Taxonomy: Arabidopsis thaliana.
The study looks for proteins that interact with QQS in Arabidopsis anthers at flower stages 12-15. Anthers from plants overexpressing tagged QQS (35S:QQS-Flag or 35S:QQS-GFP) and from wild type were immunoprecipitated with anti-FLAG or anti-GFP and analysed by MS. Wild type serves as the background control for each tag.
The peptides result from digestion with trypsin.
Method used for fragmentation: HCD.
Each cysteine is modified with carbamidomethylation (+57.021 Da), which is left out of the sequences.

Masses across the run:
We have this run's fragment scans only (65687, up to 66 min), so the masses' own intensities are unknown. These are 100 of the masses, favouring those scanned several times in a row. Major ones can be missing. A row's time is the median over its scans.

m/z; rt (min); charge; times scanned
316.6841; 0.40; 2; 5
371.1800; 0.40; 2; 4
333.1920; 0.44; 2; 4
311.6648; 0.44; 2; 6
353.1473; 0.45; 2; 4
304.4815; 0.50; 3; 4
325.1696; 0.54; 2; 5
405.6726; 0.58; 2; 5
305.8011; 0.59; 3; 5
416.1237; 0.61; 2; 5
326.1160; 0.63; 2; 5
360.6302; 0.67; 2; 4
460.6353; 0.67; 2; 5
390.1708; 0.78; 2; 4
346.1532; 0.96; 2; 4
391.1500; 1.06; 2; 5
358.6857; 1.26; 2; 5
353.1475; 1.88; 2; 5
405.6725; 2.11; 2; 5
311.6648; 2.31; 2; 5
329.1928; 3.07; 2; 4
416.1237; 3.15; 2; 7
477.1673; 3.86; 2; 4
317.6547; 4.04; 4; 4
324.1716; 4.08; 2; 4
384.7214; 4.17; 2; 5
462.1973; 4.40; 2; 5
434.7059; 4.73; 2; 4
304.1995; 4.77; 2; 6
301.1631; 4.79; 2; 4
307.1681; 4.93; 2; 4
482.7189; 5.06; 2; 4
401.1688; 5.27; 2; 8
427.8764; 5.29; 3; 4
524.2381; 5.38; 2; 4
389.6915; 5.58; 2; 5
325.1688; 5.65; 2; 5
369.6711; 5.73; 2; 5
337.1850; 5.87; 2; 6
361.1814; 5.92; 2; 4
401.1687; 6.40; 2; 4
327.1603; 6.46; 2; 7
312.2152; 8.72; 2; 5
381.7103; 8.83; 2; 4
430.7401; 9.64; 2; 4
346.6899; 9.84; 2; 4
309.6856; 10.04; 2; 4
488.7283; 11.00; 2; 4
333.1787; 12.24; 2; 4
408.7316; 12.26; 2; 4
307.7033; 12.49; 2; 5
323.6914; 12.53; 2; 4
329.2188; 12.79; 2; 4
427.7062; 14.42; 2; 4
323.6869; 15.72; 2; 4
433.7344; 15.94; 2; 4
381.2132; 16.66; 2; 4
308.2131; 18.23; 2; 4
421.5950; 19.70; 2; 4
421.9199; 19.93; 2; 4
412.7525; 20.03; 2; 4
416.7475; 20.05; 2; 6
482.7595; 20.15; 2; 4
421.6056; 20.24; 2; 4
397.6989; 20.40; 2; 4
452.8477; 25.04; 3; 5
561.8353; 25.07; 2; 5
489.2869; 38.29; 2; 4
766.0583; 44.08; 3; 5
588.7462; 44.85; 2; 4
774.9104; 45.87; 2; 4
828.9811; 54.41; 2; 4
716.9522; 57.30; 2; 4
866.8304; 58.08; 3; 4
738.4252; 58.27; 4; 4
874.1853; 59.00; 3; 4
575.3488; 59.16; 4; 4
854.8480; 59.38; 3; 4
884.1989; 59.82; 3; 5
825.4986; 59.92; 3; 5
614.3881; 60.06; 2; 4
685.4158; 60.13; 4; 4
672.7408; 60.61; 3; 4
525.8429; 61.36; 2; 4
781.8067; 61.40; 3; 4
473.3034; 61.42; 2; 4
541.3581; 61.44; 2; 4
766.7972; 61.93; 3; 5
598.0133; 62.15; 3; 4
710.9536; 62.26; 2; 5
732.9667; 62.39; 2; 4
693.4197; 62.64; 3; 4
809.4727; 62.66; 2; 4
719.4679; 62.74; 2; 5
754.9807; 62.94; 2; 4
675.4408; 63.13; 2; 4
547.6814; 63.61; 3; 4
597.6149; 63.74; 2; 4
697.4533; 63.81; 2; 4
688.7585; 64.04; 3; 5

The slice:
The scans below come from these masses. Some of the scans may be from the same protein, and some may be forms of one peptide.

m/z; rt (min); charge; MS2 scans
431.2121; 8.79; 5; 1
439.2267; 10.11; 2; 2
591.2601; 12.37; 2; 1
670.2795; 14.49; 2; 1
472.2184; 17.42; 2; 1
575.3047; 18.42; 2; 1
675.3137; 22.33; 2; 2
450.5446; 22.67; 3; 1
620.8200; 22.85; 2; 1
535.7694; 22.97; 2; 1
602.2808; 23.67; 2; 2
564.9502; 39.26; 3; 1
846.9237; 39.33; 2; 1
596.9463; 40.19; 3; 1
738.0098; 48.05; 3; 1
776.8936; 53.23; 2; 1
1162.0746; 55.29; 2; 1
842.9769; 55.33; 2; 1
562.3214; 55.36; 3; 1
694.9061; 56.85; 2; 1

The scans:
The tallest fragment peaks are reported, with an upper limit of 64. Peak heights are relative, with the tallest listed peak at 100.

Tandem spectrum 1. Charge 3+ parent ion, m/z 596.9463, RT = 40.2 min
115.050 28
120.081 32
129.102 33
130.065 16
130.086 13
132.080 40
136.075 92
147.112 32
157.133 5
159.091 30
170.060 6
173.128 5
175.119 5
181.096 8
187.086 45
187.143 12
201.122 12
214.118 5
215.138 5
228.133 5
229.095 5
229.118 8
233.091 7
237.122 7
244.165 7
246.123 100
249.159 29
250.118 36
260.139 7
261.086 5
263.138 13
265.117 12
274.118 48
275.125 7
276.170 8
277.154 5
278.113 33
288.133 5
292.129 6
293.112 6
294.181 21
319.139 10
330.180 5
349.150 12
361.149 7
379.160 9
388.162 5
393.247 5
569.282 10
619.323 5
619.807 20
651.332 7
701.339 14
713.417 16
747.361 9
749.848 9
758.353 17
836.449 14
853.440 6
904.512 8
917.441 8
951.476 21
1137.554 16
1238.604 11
Possible sequences:
* SWNYTWDGKEEVFK - 0.99
From: Bet v I/Major latex protein domain-containing protein (At4g23680, A0A178V4S8)
Fragment matches: y1 (147.112), y2 (294.181), y3 (393.247), y5 (651.332), y7 (836.449), y8 (951.476), y9 (1137.554), y9^2 (569.282), y10 (1238.604), y10^2 (619.807), y11^2 (701.339), y12^2 (758.353), b2 (274.118), b3 (388.162), y1-H2O (129.102), y1-NH3 (130.086), y2-H2O (276.170), y2-NH3 (277.154), y12-NH3^2 (749.848), a2 (246.123), internal-EV-CO (201.122), internal-EV (229.118), internal-YT-CO (237.122), internal-NY-CO (250.118), internal-TW-CO (260.139), internal-YT (265.117), internal-NY (278.113), internal-TW (288.133), internal-NYT-H2O (361.149), internal-NYT (379.160), imm F (120.081), imm Y (136.075), imm W (159.091)

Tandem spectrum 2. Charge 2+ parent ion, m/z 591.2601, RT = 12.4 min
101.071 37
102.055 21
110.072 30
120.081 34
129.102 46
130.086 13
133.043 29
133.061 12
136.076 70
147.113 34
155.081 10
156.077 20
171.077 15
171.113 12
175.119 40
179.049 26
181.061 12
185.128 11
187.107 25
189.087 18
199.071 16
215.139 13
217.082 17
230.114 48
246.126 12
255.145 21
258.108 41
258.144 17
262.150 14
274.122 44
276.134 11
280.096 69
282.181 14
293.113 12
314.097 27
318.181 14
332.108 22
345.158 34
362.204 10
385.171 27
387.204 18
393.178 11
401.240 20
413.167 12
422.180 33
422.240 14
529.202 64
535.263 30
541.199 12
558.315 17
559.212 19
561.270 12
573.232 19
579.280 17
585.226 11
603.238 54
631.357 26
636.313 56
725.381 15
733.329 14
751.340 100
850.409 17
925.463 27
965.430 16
Possible sequences:
* ESDVDTLCSR - 0.99
From: FGGY carbohydrate kinase domain-containing protein (C24_LOCUS19723, A0A5S9XZF4)
Fragment matches: y1 (175.119), y2 (262.150), y3 (422.180), y4 (535.263), y5 (636.313), y6 (751.340), y7 (850.409), y8 (965.430), b2 (217.082), b3 (332.108), y6-H2O (733.329), b2-H2O (199.071), b3-H2O (314.097), b4-H2O (413.167), a1 (102.055), a2 (189.087), imm C(cam) (133.043)

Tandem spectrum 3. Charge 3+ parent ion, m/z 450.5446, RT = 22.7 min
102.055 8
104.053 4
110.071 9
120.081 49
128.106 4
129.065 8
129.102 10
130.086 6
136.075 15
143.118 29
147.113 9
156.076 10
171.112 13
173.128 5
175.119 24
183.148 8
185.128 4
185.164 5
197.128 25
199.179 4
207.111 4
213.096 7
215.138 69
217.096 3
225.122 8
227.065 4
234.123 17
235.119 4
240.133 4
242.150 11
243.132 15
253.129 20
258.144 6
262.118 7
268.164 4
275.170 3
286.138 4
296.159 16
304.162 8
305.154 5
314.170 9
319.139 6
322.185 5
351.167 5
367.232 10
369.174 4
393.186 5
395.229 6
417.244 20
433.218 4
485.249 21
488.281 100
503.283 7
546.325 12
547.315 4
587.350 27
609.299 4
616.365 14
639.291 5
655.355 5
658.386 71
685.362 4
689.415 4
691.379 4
Possible sequences: no confident match

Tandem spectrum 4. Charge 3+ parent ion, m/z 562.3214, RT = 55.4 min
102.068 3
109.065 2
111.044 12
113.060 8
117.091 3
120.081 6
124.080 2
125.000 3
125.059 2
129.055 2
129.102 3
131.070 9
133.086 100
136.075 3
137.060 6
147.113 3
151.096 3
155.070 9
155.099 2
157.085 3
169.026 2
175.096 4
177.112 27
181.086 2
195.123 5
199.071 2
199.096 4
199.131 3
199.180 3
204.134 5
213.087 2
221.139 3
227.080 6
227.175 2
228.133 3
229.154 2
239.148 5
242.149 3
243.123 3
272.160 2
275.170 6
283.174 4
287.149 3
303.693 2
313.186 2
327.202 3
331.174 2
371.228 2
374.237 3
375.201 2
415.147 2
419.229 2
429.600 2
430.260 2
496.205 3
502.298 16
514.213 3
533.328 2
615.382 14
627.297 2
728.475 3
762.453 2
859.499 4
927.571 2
Possible sequences:
* ESESVLLGAAILGAVAGK - 0.90
From: FGGY carbohydrate kinase domain-containing protein (C24_LOCUS19723, A0A5S9XZF4)
Fragment matches: y1 (147.113), y2 (204.134), y3 (275.170), y4 (374.237), y6 (502.298), y7 (615.382), y8 (728.475), y11 (927.571), y1-H2O (129.102), b2-H2O (199.071), b4-H2O (415.147), b5-H2O (514.213), b6-H2O (627.297)

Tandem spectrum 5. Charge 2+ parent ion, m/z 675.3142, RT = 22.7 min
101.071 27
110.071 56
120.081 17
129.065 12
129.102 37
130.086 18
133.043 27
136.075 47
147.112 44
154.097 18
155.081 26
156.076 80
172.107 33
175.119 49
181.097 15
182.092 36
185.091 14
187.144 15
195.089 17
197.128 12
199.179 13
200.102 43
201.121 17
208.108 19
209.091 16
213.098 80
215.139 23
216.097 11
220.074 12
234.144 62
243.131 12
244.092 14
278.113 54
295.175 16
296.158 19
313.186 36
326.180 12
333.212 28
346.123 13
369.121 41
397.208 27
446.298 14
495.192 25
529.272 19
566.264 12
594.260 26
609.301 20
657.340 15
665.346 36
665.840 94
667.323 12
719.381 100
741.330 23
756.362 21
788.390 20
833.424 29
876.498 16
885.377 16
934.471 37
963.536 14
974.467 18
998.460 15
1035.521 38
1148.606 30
Possible sequences:
* NENHVFPDAIGH - 0.99
From: Bet v I/Major latex protein domain-containing protein (At4g23680, A0A178V4S8)
Fragment matches: y1 (156.076), y2 (213.098), y3 (326.180), y6 (609.301), y7 (756.362), b2 (244.092), b4 (495.192), b5 (594.260), b6 (741.330), y2-H2O (195.089), y9-H2O (974.467), a2 (216.097), a5 (566.264), internal-PDAI (397.208), imm H (110.071), imm F (120.081)

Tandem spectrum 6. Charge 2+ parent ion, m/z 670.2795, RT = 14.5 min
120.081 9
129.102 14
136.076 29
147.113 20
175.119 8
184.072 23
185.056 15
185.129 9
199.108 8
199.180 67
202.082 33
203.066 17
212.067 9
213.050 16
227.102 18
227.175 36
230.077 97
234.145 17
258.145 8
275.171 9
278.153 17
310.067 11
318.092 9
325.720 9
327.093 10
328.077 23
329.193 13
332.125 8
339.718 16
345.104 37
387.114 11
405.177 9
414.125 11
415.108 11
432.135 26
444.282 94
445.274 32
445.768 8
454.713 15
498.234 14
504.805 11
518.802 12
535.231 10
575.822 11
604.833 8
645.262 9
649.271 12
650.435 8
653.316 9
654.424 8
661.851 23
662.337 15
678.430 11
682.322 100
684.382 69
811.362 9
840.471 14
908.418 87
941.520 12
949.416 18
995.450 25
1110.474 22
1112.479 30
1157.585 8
Possible sequences:
* NDDSPEPSGYMK - 0.99
From: Bet v I/Major latex protein domain-containing protein (At4g23680, A0A178V4S8)
Fragment matches: y1 (147.113), y2 (278.153), y4 (498.234), y6 (682.322), y7 (811.362), y8 (908.418), y8^2 (454.713), y9 (995.450), y10 (1110.474), b2 (230.077), b3 (345.104), b4 (432.135), y1-H2O (129.102), b2-H2O (212.067), b2-NH3 (213.050), b3-H2O (327.093), b3-NH3 (328.077), b4-H2O (414.125), b4-NH3 (415.108), a2 (202.082), internal-DS-H2O (185.056), internal-PE-CO (199.108), internal-DS (203.066), internal-PE (227.102), internal-DDS (318.092), internal-PSGY (405.177), imm Y (136.076)
Probably mixed in: IIYGGSVNGGNCK (2+), giving b2 (227.175), y5 (535.231), y6 (649.271), y10 (949.416), y11 (1112.479)

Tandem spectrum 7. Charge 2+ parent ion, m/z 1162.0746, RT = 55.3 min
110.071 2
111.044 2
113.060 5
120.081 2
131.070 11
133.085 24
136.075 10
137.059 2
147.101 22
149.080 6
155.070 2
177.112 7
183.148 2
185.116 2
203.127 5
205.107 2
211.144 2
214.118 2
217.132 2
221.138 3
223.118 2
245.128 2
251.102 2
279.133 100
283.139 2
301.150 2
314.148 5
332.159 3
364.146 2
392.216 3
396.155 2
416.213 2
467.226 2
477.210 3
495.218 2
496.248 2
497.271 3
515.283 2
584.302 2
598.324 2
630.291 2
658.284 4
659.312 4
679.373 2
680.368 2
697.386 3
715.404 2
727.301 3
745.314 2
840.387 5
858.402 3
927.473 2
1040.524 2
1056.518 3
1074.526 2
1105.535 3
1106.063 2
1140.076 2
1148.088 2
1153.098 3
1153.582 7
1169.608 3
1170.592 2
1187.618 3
Possible sequences:
* VNSLTSIETELPFSYYSLPY - 0.90
From: Transmembrane 9 superfamily member 12 (TMN12, F4JRE0)
Fragment matches: y2 (279.133), y3 (392.216), b2 (214.118), b3 (301.150), b5 (515.283), b7 (715.404), b10 (1074.526), b11 (1187.618), b3-H2O (283.139), b5-H2O (497.271), b6-H2O (584.302), b7-H2O (697.386), b9-H2O (927.473), b10-H2O (1056.518), b11-H2O (1169.608), b11-NH3 (1170.592), internal-LP-CO (183.148), internal-LP (211.144), internal-PF-CO (217.132), internal-PF (245.128), internal-SY (251.102), internal-PFS-H2O (314.148), internal-PFS (332.159), internal-NSLT (416.213), internal-PFSYY (658.284), internal-PFSYYS (745.314), imm F (120.081), imm Y (136.075)

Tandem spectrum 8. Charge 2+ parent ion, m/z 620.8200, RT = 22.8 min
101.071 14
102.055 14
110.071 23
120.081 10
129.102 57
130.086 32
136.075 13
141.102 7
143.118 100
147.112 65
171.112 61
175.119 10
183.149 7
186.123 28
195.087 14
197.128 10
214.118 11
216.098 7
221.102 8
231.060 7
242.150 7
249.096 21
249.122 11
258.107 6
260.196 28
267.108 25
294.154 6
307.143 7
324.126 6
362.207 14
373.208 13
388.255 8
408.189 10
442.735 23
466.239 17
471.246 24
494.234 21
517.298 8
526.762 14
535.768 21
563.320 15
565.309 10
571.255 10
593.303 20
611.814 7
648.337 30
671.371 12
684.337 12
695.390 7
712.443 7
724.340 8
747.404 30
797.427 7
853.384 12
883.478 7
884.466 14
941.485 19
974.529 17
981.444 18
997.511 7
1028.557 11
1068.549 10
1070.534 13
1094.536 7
Possible sequences:
* GLEGHVMEQLK - 0.99
From: Bet v I/Major latex protein domain-containing protein (At4g23680, A0A178V4S8) (or a close relative)
Fragment matches: y1 (147.112), y2 (260.196), y3 (388.255), y4 (517.298), y5 (648.337), y6 (747.404), y7 (884.466), y7^2 (442.735), y8 (941.485), y8^2 (471.246), y9 (1070.534), y9^2 (535.768), b2 (171.112), b5 (494.234), b6 (593.303), b7 (724.340), b8 (853.384), b9 (981.444), b10 (1094.536), y1-H2O (129.102), y1-NH3 (130.086), y9-H2O^2 (526.762), a2 (143.118), a5 (466.239), a6 (565.309), precursor-H2O^2 (611.814), internal-GH (195.087), internal-QL (242.150), internal-EQ (258.107), internal-GHV (294.154), imm Q (101.071), imm E (102.055), imm H (110.071)

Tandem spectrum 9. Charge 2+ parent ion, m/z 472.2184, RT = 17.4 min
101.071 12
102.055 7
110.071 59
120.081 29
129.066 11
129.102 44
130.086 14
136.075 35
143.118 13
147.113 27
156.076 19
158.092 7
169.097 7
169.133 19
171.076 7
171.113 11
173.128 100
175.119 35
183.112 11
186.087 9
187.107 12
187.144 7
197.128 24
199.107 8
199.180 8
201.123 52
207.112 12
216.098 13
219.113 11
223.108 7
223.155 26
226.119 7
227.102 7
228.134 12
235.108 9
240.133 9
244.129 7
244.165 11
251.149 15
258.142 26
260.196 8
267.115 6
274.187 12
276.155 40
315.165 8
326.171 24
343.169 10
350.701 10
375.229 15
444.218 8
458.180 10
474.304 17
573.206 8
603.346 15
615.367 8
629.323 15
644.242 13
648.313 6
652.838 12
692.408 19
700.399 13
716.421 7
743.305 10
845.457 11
Possible sequences:
* SLVADMGNH - 0.85
From: Bet v I/Major latex protein domain-containing protein (At4g23680, A0A178V4S8)
Fragment matches: y1 (156.076), y4 (458.180), y5 (573.206), y6 (644.242), y7 (743.305), b2 (201.123), b2-H2O (183.112), a2 (173.128), imm H (110.071)

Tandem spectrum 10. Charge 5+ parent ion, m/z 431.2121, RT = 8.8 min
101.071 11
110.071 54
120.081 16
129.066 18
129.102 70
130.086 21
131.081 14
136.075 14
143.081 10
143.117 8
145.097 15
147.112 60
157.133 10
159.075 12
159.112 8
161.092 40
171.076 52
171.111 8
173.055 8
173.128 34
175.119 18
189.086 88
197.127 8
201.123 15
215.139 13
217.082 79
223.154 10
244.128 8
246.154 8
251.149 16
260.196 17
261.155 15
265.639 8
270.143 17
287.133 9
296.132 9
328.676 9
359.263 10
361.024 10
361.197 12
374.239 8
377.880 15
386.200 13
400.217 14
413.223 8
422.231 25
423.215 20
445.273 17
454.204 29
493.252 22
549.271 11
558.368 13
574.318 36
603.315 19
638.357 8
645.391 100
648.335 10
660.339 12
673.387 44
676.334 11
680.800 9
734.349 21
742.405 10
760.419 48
Possible sequences: unidentified

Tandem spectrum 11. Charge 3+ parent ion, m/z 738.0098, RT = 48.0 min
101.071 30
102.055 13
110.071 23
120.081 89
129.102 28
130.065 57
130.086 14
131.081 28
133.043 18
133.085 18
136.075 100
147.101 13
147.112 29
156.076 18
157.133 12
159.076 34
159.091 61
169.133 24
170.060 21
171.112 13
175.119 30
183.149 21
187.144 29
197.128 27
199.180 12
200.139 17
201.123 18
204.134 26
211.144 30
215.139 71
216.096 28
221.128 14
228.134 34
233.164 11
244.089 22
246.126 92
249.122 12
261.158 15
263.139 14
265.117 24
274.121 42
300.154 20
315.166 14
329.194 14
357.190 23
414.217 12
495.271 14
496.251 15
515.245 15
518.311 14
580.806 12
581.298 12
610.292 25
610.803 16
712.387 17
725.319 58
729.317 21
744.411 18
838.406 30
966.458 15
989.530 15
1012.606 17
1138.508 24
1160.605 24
Possible sequences:
* SAENLGELLM(ox)GDQIDNSAYR - 0.90
From: Transmembrane 9 superfamily member 12 (TMN12, F4JRE0)
Fragment matches: y1 (175.119), y4 (496.251), y5 (610.292), y6 (725.319), y7 (838.406), y8 (966.458), y10 (1138.508), b2 (159.076), b5 (515.245), a2 (131.081), internal-LGE (300.154), imm Q (101.071), imm E (102.055), imm Y (136.075)

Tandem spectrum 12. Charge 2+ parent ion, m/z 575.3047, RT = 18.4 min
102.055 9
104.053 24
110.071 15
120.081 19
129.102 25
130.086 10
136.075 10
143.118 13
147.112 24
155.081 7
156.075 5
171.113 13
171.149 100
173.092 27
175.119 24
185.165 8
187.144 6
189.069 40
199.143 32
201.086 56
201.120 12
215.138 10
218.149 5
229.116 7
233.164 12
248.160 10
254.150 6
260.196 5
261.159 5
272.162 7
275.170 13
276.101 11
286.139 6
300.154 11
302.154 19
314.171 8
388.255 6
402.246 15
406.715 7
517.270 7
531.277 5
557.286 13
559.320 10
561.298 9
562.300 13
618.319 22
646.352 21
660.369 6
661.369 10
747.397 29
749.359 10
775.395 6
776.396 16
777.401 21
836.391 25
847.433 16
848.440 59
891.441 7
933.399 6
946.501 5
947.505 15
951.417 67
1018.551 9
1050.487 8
Possible sequences:
* MGLTTSGNIGAK - 0.90
From: AT5G66420 protein (At5g66420, Q9FJZ7)
Fragment matches: y1 (147.112), y2 (218.149), y3 (275.170), y4 (388.255), y6 (559.320), y7 (646.352), y8 (747.397), y9 (848.440), y11 (1018.551), b2 (189.069), b3 (302.154), y1-H2O (129.102), y1-NH3 (130.086), y2-NH3 (201.120), internal-GLT-H2O (254.150), internal-GLT (272.162), imm M (104.053)

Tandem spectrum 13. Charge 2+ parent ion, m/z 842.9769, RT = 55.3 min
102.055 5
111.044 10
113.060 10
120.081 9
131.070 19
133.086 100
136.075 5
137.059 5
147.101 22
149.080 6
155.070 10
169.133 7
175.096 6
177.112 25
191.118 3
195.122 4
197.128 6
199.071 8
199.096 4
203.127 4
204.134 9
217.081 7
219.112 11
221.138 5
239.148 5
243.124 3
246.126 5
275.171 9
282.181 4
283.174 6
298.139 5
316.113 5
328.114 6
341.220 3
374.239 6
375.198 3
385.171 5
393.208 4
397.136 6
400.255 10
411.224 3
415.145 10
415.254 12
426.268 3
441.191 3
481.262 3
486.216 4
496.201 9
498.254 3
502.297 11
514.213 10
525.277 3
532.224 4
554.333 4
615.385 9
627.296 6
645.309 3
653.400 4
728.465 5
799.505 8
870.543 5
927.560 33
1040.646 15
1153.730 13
The same neutral mass as scan 4, in a different charge state and at about the same time. Shared peaks include that scan's y2, y3, y4, y6, y7, y8 and y11.
Possible sequences:
* ESESVLLGAAILGAVAGK - 0.99
From: FGGY carbohydrate kinase domain-containing protein (C24_LOCUS19723, A0A5S9XZF4)
Fragment matches: y2 (204.134), y3 (275.171), y4 (374.239), y6 (502.297), y7 (615.385), y8 (728.465), y9 (799.505), y9^2 (400.255), y10 (870.543), y11 (927.560), y12 (1040.646), y13 (1153.730), b2 (217.081), b5 (532.224), b6 (645.309), b2-H2O (199.071), b3-H2O (328.114), b4-H2O (415.145), b5-H2O (514.213), b6-H2O (627.296), a1 (102.055), internal-LGAV (341.220)

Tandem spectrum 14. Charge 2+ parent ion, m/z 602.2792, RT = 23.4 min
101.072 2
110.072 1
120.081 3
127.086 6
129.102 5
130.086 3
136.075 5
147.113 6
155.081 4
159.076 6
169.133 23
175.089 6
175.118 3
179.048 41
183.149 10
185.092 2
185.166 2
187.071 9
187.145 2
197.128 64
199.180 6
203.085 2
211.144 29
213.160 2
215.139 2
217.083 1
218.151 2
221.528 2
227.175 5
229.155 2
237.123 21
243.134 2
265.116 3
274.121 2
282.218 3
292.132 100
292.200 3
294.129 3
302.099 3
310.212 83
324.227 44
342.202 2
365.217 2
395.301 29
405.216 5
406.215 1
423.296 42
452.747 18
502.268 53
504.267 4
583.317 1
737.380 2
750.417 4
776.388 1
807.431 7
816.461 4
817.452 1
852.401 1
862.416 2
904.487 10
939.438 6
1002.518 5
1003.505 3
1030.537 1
Possible sequences:
* TYSDGDSIFAK - 0.75
From: Transmembrane 9 superfamily member 12 (TMN12, F4JRE0), if the peptide is right
Fragment matches: y1 (147.113), y2 (218.151), y3 (365.217), y7 (737.380), y8 (852.401), y9 (939.438), b2 (265.116), y1-H2O (129.102), y1-NH3 (130.086), a2 (237.123), imm F (120.081), imm Y (136.075)

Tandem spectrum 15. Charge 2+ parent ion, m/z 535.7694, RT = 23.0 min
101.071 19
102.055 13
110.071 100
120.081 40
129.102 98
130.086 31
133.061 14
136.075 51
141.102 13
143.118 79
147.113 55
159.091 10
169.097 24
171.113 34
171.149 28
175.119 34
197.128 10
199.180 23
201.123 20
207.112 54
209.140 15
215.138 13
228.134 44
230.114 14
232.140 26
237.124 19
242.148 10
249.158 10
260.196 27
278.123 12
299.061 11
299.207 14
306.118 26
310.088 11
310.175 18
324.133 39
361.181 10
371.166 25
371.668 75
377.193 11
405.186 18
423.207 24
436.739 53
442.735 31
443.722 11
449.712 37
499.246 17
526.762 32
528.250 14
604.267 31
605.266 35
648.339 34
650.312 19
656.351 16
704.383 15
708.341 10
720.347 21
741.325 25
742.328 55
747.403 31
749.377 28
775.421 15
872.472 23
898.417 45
Relative to scan 8, this peptide measures about 170.10 Da lighter. The peaks in common include that scan's y1, y2, y5, y6 and y7^2. Shifted by that mass: scan 8's b5 to 324.133 (b3 here).
Possible sequences:
* EGHVMEQLK - 0.99
From: Bet v I/Major latex protein domain-containing protein (At4g23680, A0A178V4S8) (or a close relative)
Fragment matches: y1 (147.113), y2 (260.196), y5 (648.339), y6 (747.403), y7^2 (442.735), b3 (324.133), y1-H2O (129.102), y1-NH3 (130.086), b3-H2O (306.118), b4-H2O (405.186), a1 (102.055), precursor-H2O^2 (526.762), imm Q (101.071), imm H (110.071)

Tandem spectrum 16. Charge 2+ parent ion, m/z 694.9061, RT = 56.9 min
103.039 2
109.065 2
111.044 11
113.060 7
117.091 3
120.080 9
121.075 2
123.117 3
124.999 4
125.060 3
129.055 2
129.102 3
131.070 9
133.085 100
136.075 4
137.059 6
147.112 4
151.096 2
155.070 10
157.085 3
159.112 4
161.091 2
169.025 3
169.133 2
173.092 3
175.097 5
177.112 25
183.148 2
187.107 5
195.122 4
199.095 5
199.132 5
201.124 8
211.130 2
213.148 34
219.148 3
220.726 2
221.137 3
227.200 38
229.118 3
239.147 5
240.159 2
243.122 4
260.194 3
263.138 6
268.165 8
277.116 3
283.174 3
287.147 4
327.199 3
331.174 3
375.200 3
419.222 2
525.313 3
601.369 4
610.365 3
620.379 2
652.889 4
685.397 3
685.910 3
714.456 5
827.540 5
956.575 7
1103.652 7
Possible sequences:
* VSVFELLNNILK - 0.90
From: FGGY carbohydrate kinase domain-containing protein (C24_LOCUS19723, A0A5S9XZF4)
Fragment matches: y1 (147.112), y2 (260.194), y5 (601.369), y6 (714.456), y7 (827.540), y8 (956.575), y9 (1103.652), b2 (187.107), y1-H2O (129.102), b3-H2O (268.165), a2 (159.112), precursor-H2O^2 (685.910), imm F (120.080)

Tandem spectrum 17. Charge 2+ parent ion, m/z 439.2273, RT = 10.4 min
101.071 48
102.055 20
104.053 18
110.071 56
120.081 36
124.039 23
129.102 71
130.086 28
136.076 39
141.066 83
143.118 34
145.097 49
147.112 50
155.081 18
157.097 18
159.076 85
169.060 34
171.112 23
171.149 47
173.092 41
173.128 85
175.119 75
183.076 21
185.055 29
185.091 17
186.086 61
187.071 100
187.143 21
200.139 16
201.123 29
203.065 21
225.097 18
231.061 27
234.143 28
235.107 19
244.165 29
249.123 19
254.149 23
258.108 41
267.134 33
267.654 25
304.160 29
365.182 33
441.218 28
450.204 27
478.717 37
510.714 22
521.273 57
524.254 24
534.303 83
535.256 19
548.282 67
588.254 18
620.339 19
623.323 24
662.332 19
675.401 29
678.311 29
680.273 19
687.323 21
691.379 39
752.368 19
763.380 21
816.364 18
Possible sequences:
* GEAVGVMSK - 0.99
From: AT5G66420 protein (At5g66420, Q9FJZ7)
Fragment matches: y1 (147.112), y2 (234.143), y3 (365.182), y5 (521.273), y6 (620.339), y7 (691.379), b2 (187.071), b3 (258.108), y1-H2O (129.102), y1-NH3 (130.086), b2-H2O (169.060), a2 (159.076), imm E (102.055), imm M (104.053)

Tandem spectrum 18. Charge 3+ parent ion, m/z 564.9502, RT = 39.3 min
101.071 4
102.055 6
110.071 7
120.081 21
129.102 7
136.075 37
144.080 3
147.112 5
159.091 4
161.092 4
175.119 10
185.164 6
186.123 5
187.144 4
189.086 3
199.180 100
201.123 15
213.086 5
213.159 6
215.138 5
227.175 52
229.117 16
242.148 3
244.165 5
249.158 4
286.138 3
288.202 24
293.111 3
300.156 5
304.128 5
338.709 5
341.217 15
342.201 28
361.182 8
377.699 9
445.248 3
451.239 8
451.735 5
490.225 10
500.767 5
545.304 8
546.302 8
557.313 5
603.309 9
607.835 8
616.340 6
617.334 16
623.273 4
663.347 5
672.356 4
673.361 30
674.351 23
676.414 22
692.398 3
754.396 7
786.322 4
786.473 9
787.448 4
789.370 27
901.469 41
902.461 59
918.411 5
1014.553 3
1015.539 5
Possible sequences:
* EGYETLVFHATGVGGR - 0.99
From: AT5G66420 protein (At5g66420, Q9FJZ7)
Fragment matches: y1 (175.119), y5 (445.248), y6 (546.302), y7 (617.334), y8 (754.396), y8^2 (377.699), y9 (901.469), y9^2 (451.239), y10^2 (500.767), y11^2 (557.313), y12^2 (607.835), y13^2 (672.356), y13-H2O^2 (663.347), a1 (102.055), imm H (110.071), imm F (120.081), imm Y (136.075)
Probably mixed in: LLLDAIEGER (2+), giving b2 (227.175), y3 (361.182), y4 (490.225), y5 (603.309), y7 (789.370), y8 (902.461), y9 (1015.539)

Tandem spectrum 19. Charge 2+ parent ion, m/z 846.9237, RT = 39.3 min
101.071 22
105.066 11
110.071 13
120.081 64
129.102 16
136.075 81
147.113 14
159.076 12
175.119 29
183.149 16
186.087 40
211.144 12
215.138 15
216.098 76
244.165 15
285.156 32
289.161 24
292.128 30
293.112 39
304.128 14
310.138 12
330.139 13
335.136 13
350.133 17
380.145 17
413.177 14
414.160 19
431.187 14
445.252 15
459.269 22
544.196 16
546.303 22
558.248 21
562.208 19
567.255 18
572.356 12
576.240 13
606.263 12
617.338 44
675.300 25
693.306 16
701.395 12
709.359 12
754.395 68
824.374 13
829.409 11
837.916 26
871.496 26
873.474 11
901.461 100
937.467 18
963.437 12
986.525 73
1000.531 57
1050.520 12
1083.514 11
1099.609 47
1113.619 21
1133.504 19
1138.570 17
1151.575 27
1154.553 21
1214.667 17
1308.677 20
The same neutral mass as scan 18, in a different charge state and at about the same time. Shared peaks include scan 18's y1, y5, y6, y7, y8 and y9.
Possible sequences:
* EGYETLVFHATGVGGR - 0.99
From: AT5G66420 protein (At5g66420, Q9FJZ7)
Fragment matches: y1 (175.119), y3 (289.161), y5 (445.252), y6 (546.303), y7 (617.338), y8 (754.395), y9 (901.461), y10 (1000.531), y11 (1113.619), y12 (1214.667), b3 (350.133), b6 (693.306), b5-H2O (562.208), b6-H2O (675.300), a2 (159.076), precursor-H2O^2 (837.916), internal-TL (215.138), internal-YE (293.112), imm H (110.071), imm F (120.081), imm Y (136.075)

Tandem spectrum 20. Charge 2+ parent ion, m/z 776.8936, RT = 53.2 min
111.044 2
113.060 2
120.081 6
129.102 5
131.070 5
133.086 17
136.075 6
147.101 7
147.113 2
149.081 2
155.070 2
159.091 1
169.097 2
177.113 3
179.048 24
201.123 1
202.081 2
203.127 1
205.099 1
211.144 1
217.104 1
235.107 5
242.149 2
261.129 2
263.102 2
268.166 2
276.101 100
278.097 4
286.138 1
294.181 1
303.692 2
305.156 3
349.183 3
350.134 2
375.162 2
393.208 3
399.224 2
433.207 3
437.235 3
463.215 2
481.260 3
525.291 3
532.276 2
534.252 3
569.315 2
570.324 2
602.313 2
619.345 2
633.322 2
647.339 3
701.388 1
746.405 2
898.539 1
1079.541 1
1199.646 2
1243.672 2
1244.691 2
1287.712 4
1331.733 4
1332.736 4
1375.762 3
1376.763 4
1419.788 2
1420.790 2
Possible sequences:
* ALGYEIVGFEVVPC - 0.99
From: Transmembrane 9 superfamily member 12 (TMN12, F4JRE0)
Fragment matches: y1 (179.048), y2 (276.101), b3 (242.149), b5 (534.252), b6 (647.339), b7 (746.405), b10 (1079.541), a6 (619.345), internal-GYE (350.134), internal-EIVG (399.224), internal-VGFE (433.207), internal-LGYE (463.215), imm F (120.081), imm Y (136.075)

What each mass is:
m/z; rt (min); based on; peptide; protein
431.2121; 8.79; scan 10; unlabelled; -
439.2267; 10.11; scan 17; GEAVGVMSK; AT5G66420 protein (Q9FJZ7)
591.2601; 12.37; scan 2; ESDVDTLCSR; FGGY carbohydrate kinase domain-containing protein (A0A5S9XZF4)
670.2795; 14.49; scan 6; NDDSPEPSGYMK; Bet v I/Major latex protein domain-containing protein (A0A178V4S8)
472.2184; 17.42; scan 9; SLVADMGNH; Bet v I/Major latex protein domain-containing protein (A0A178V4S8)
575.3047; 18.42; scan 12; MGLTTSGNIGAK; AT5G66420 protein (Q9FJZ7)
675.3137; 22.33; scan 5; NENHVFPDAIGH; Bet v I/Major latex protein domain-containing protein (A0A178V4S8)
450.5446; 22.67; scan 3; unlabelled; -
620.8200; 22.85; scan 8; GLEGHVMEQLK; Bet v I/Major latex protein domain-containing protein (A0A178V4S8) (or a close relative)
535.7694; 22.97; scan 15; EGHVMEQLK; Bet v I/Major latex protein domain-containing protein (A0A178V4S8) (or a close relative)
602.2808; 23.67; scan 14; TYSDGDSIFAK (uncertain); TMN12, if the peptide is right
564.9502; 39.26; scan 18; EGYETLVFHATGVGGR; AT5G66420 protein (Q9FJZ7)
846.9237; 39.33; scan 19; EGYETLVFHATGVGGR; AT5G66420 protein (Q9FJZ7)
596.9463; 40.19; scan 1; SWNYTWDGKEEVFK; Bet v I/Major latex protein domain-containing protein (A0A178V4S8)
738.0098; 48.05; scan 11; SAENLGELLM(ox)GDQIDNSAYR; TMN12
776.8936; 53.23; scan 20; ALGYEIVGFEVVPC; TMN12
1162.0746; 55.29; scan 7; VNSLTSIETELPFSYYSLPY; TMN12
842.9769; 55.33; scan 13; ESESVLLGAAILGAVAGK; FGGY carbohydrate kinase domain-containing protein (A0A5S9XZF4)
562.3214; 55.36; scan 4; ESESVLLGAAILGAVAGK; FGGY carbohydrate kinase domain-containing protein (A0A5S9XZF4)
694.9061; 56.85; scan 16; VSVFELLNNILK; FGGY carbohydrate kinase domain-containing protein (A0A5S9XZF4)

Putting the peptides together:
- Scans 1, 5, 6, 8, 9 and 15: 6 peptides of Bet v I/Major latex protein domain-containing protein (At4g23680, A0A178V4S8). These scans cover residues 26-37, 57-70, 86-96, 124-135 and 139-147 of its 151 residues. 2 of the peptides could also come from a close relative.
- Scans 2, 4, 13 and 16: 3 peptides of FGGY carbohydrate kinase domain-containing protein (C24_LOCUS19723, A0A5S9XZF4). These scans cover residues 300-309, 381-392 and 505-522 of its 579 residues.
- Scans 7, 11 and 20: 3 peptides of Transmembrane 9 superfamily member 12 (TMN12, F4JRE0). These scans cover residues 41-60, 70-89 and 202-215 of its 652 residues. Scan 14 may belong here too.
- Scans 12, 17, 18 and 19: 3 peptides of AT5G66420 protein (At5g66420, Q9FJZ7). These scans cover residues 94-102, 237-252 and 660-671 of its 754 residues.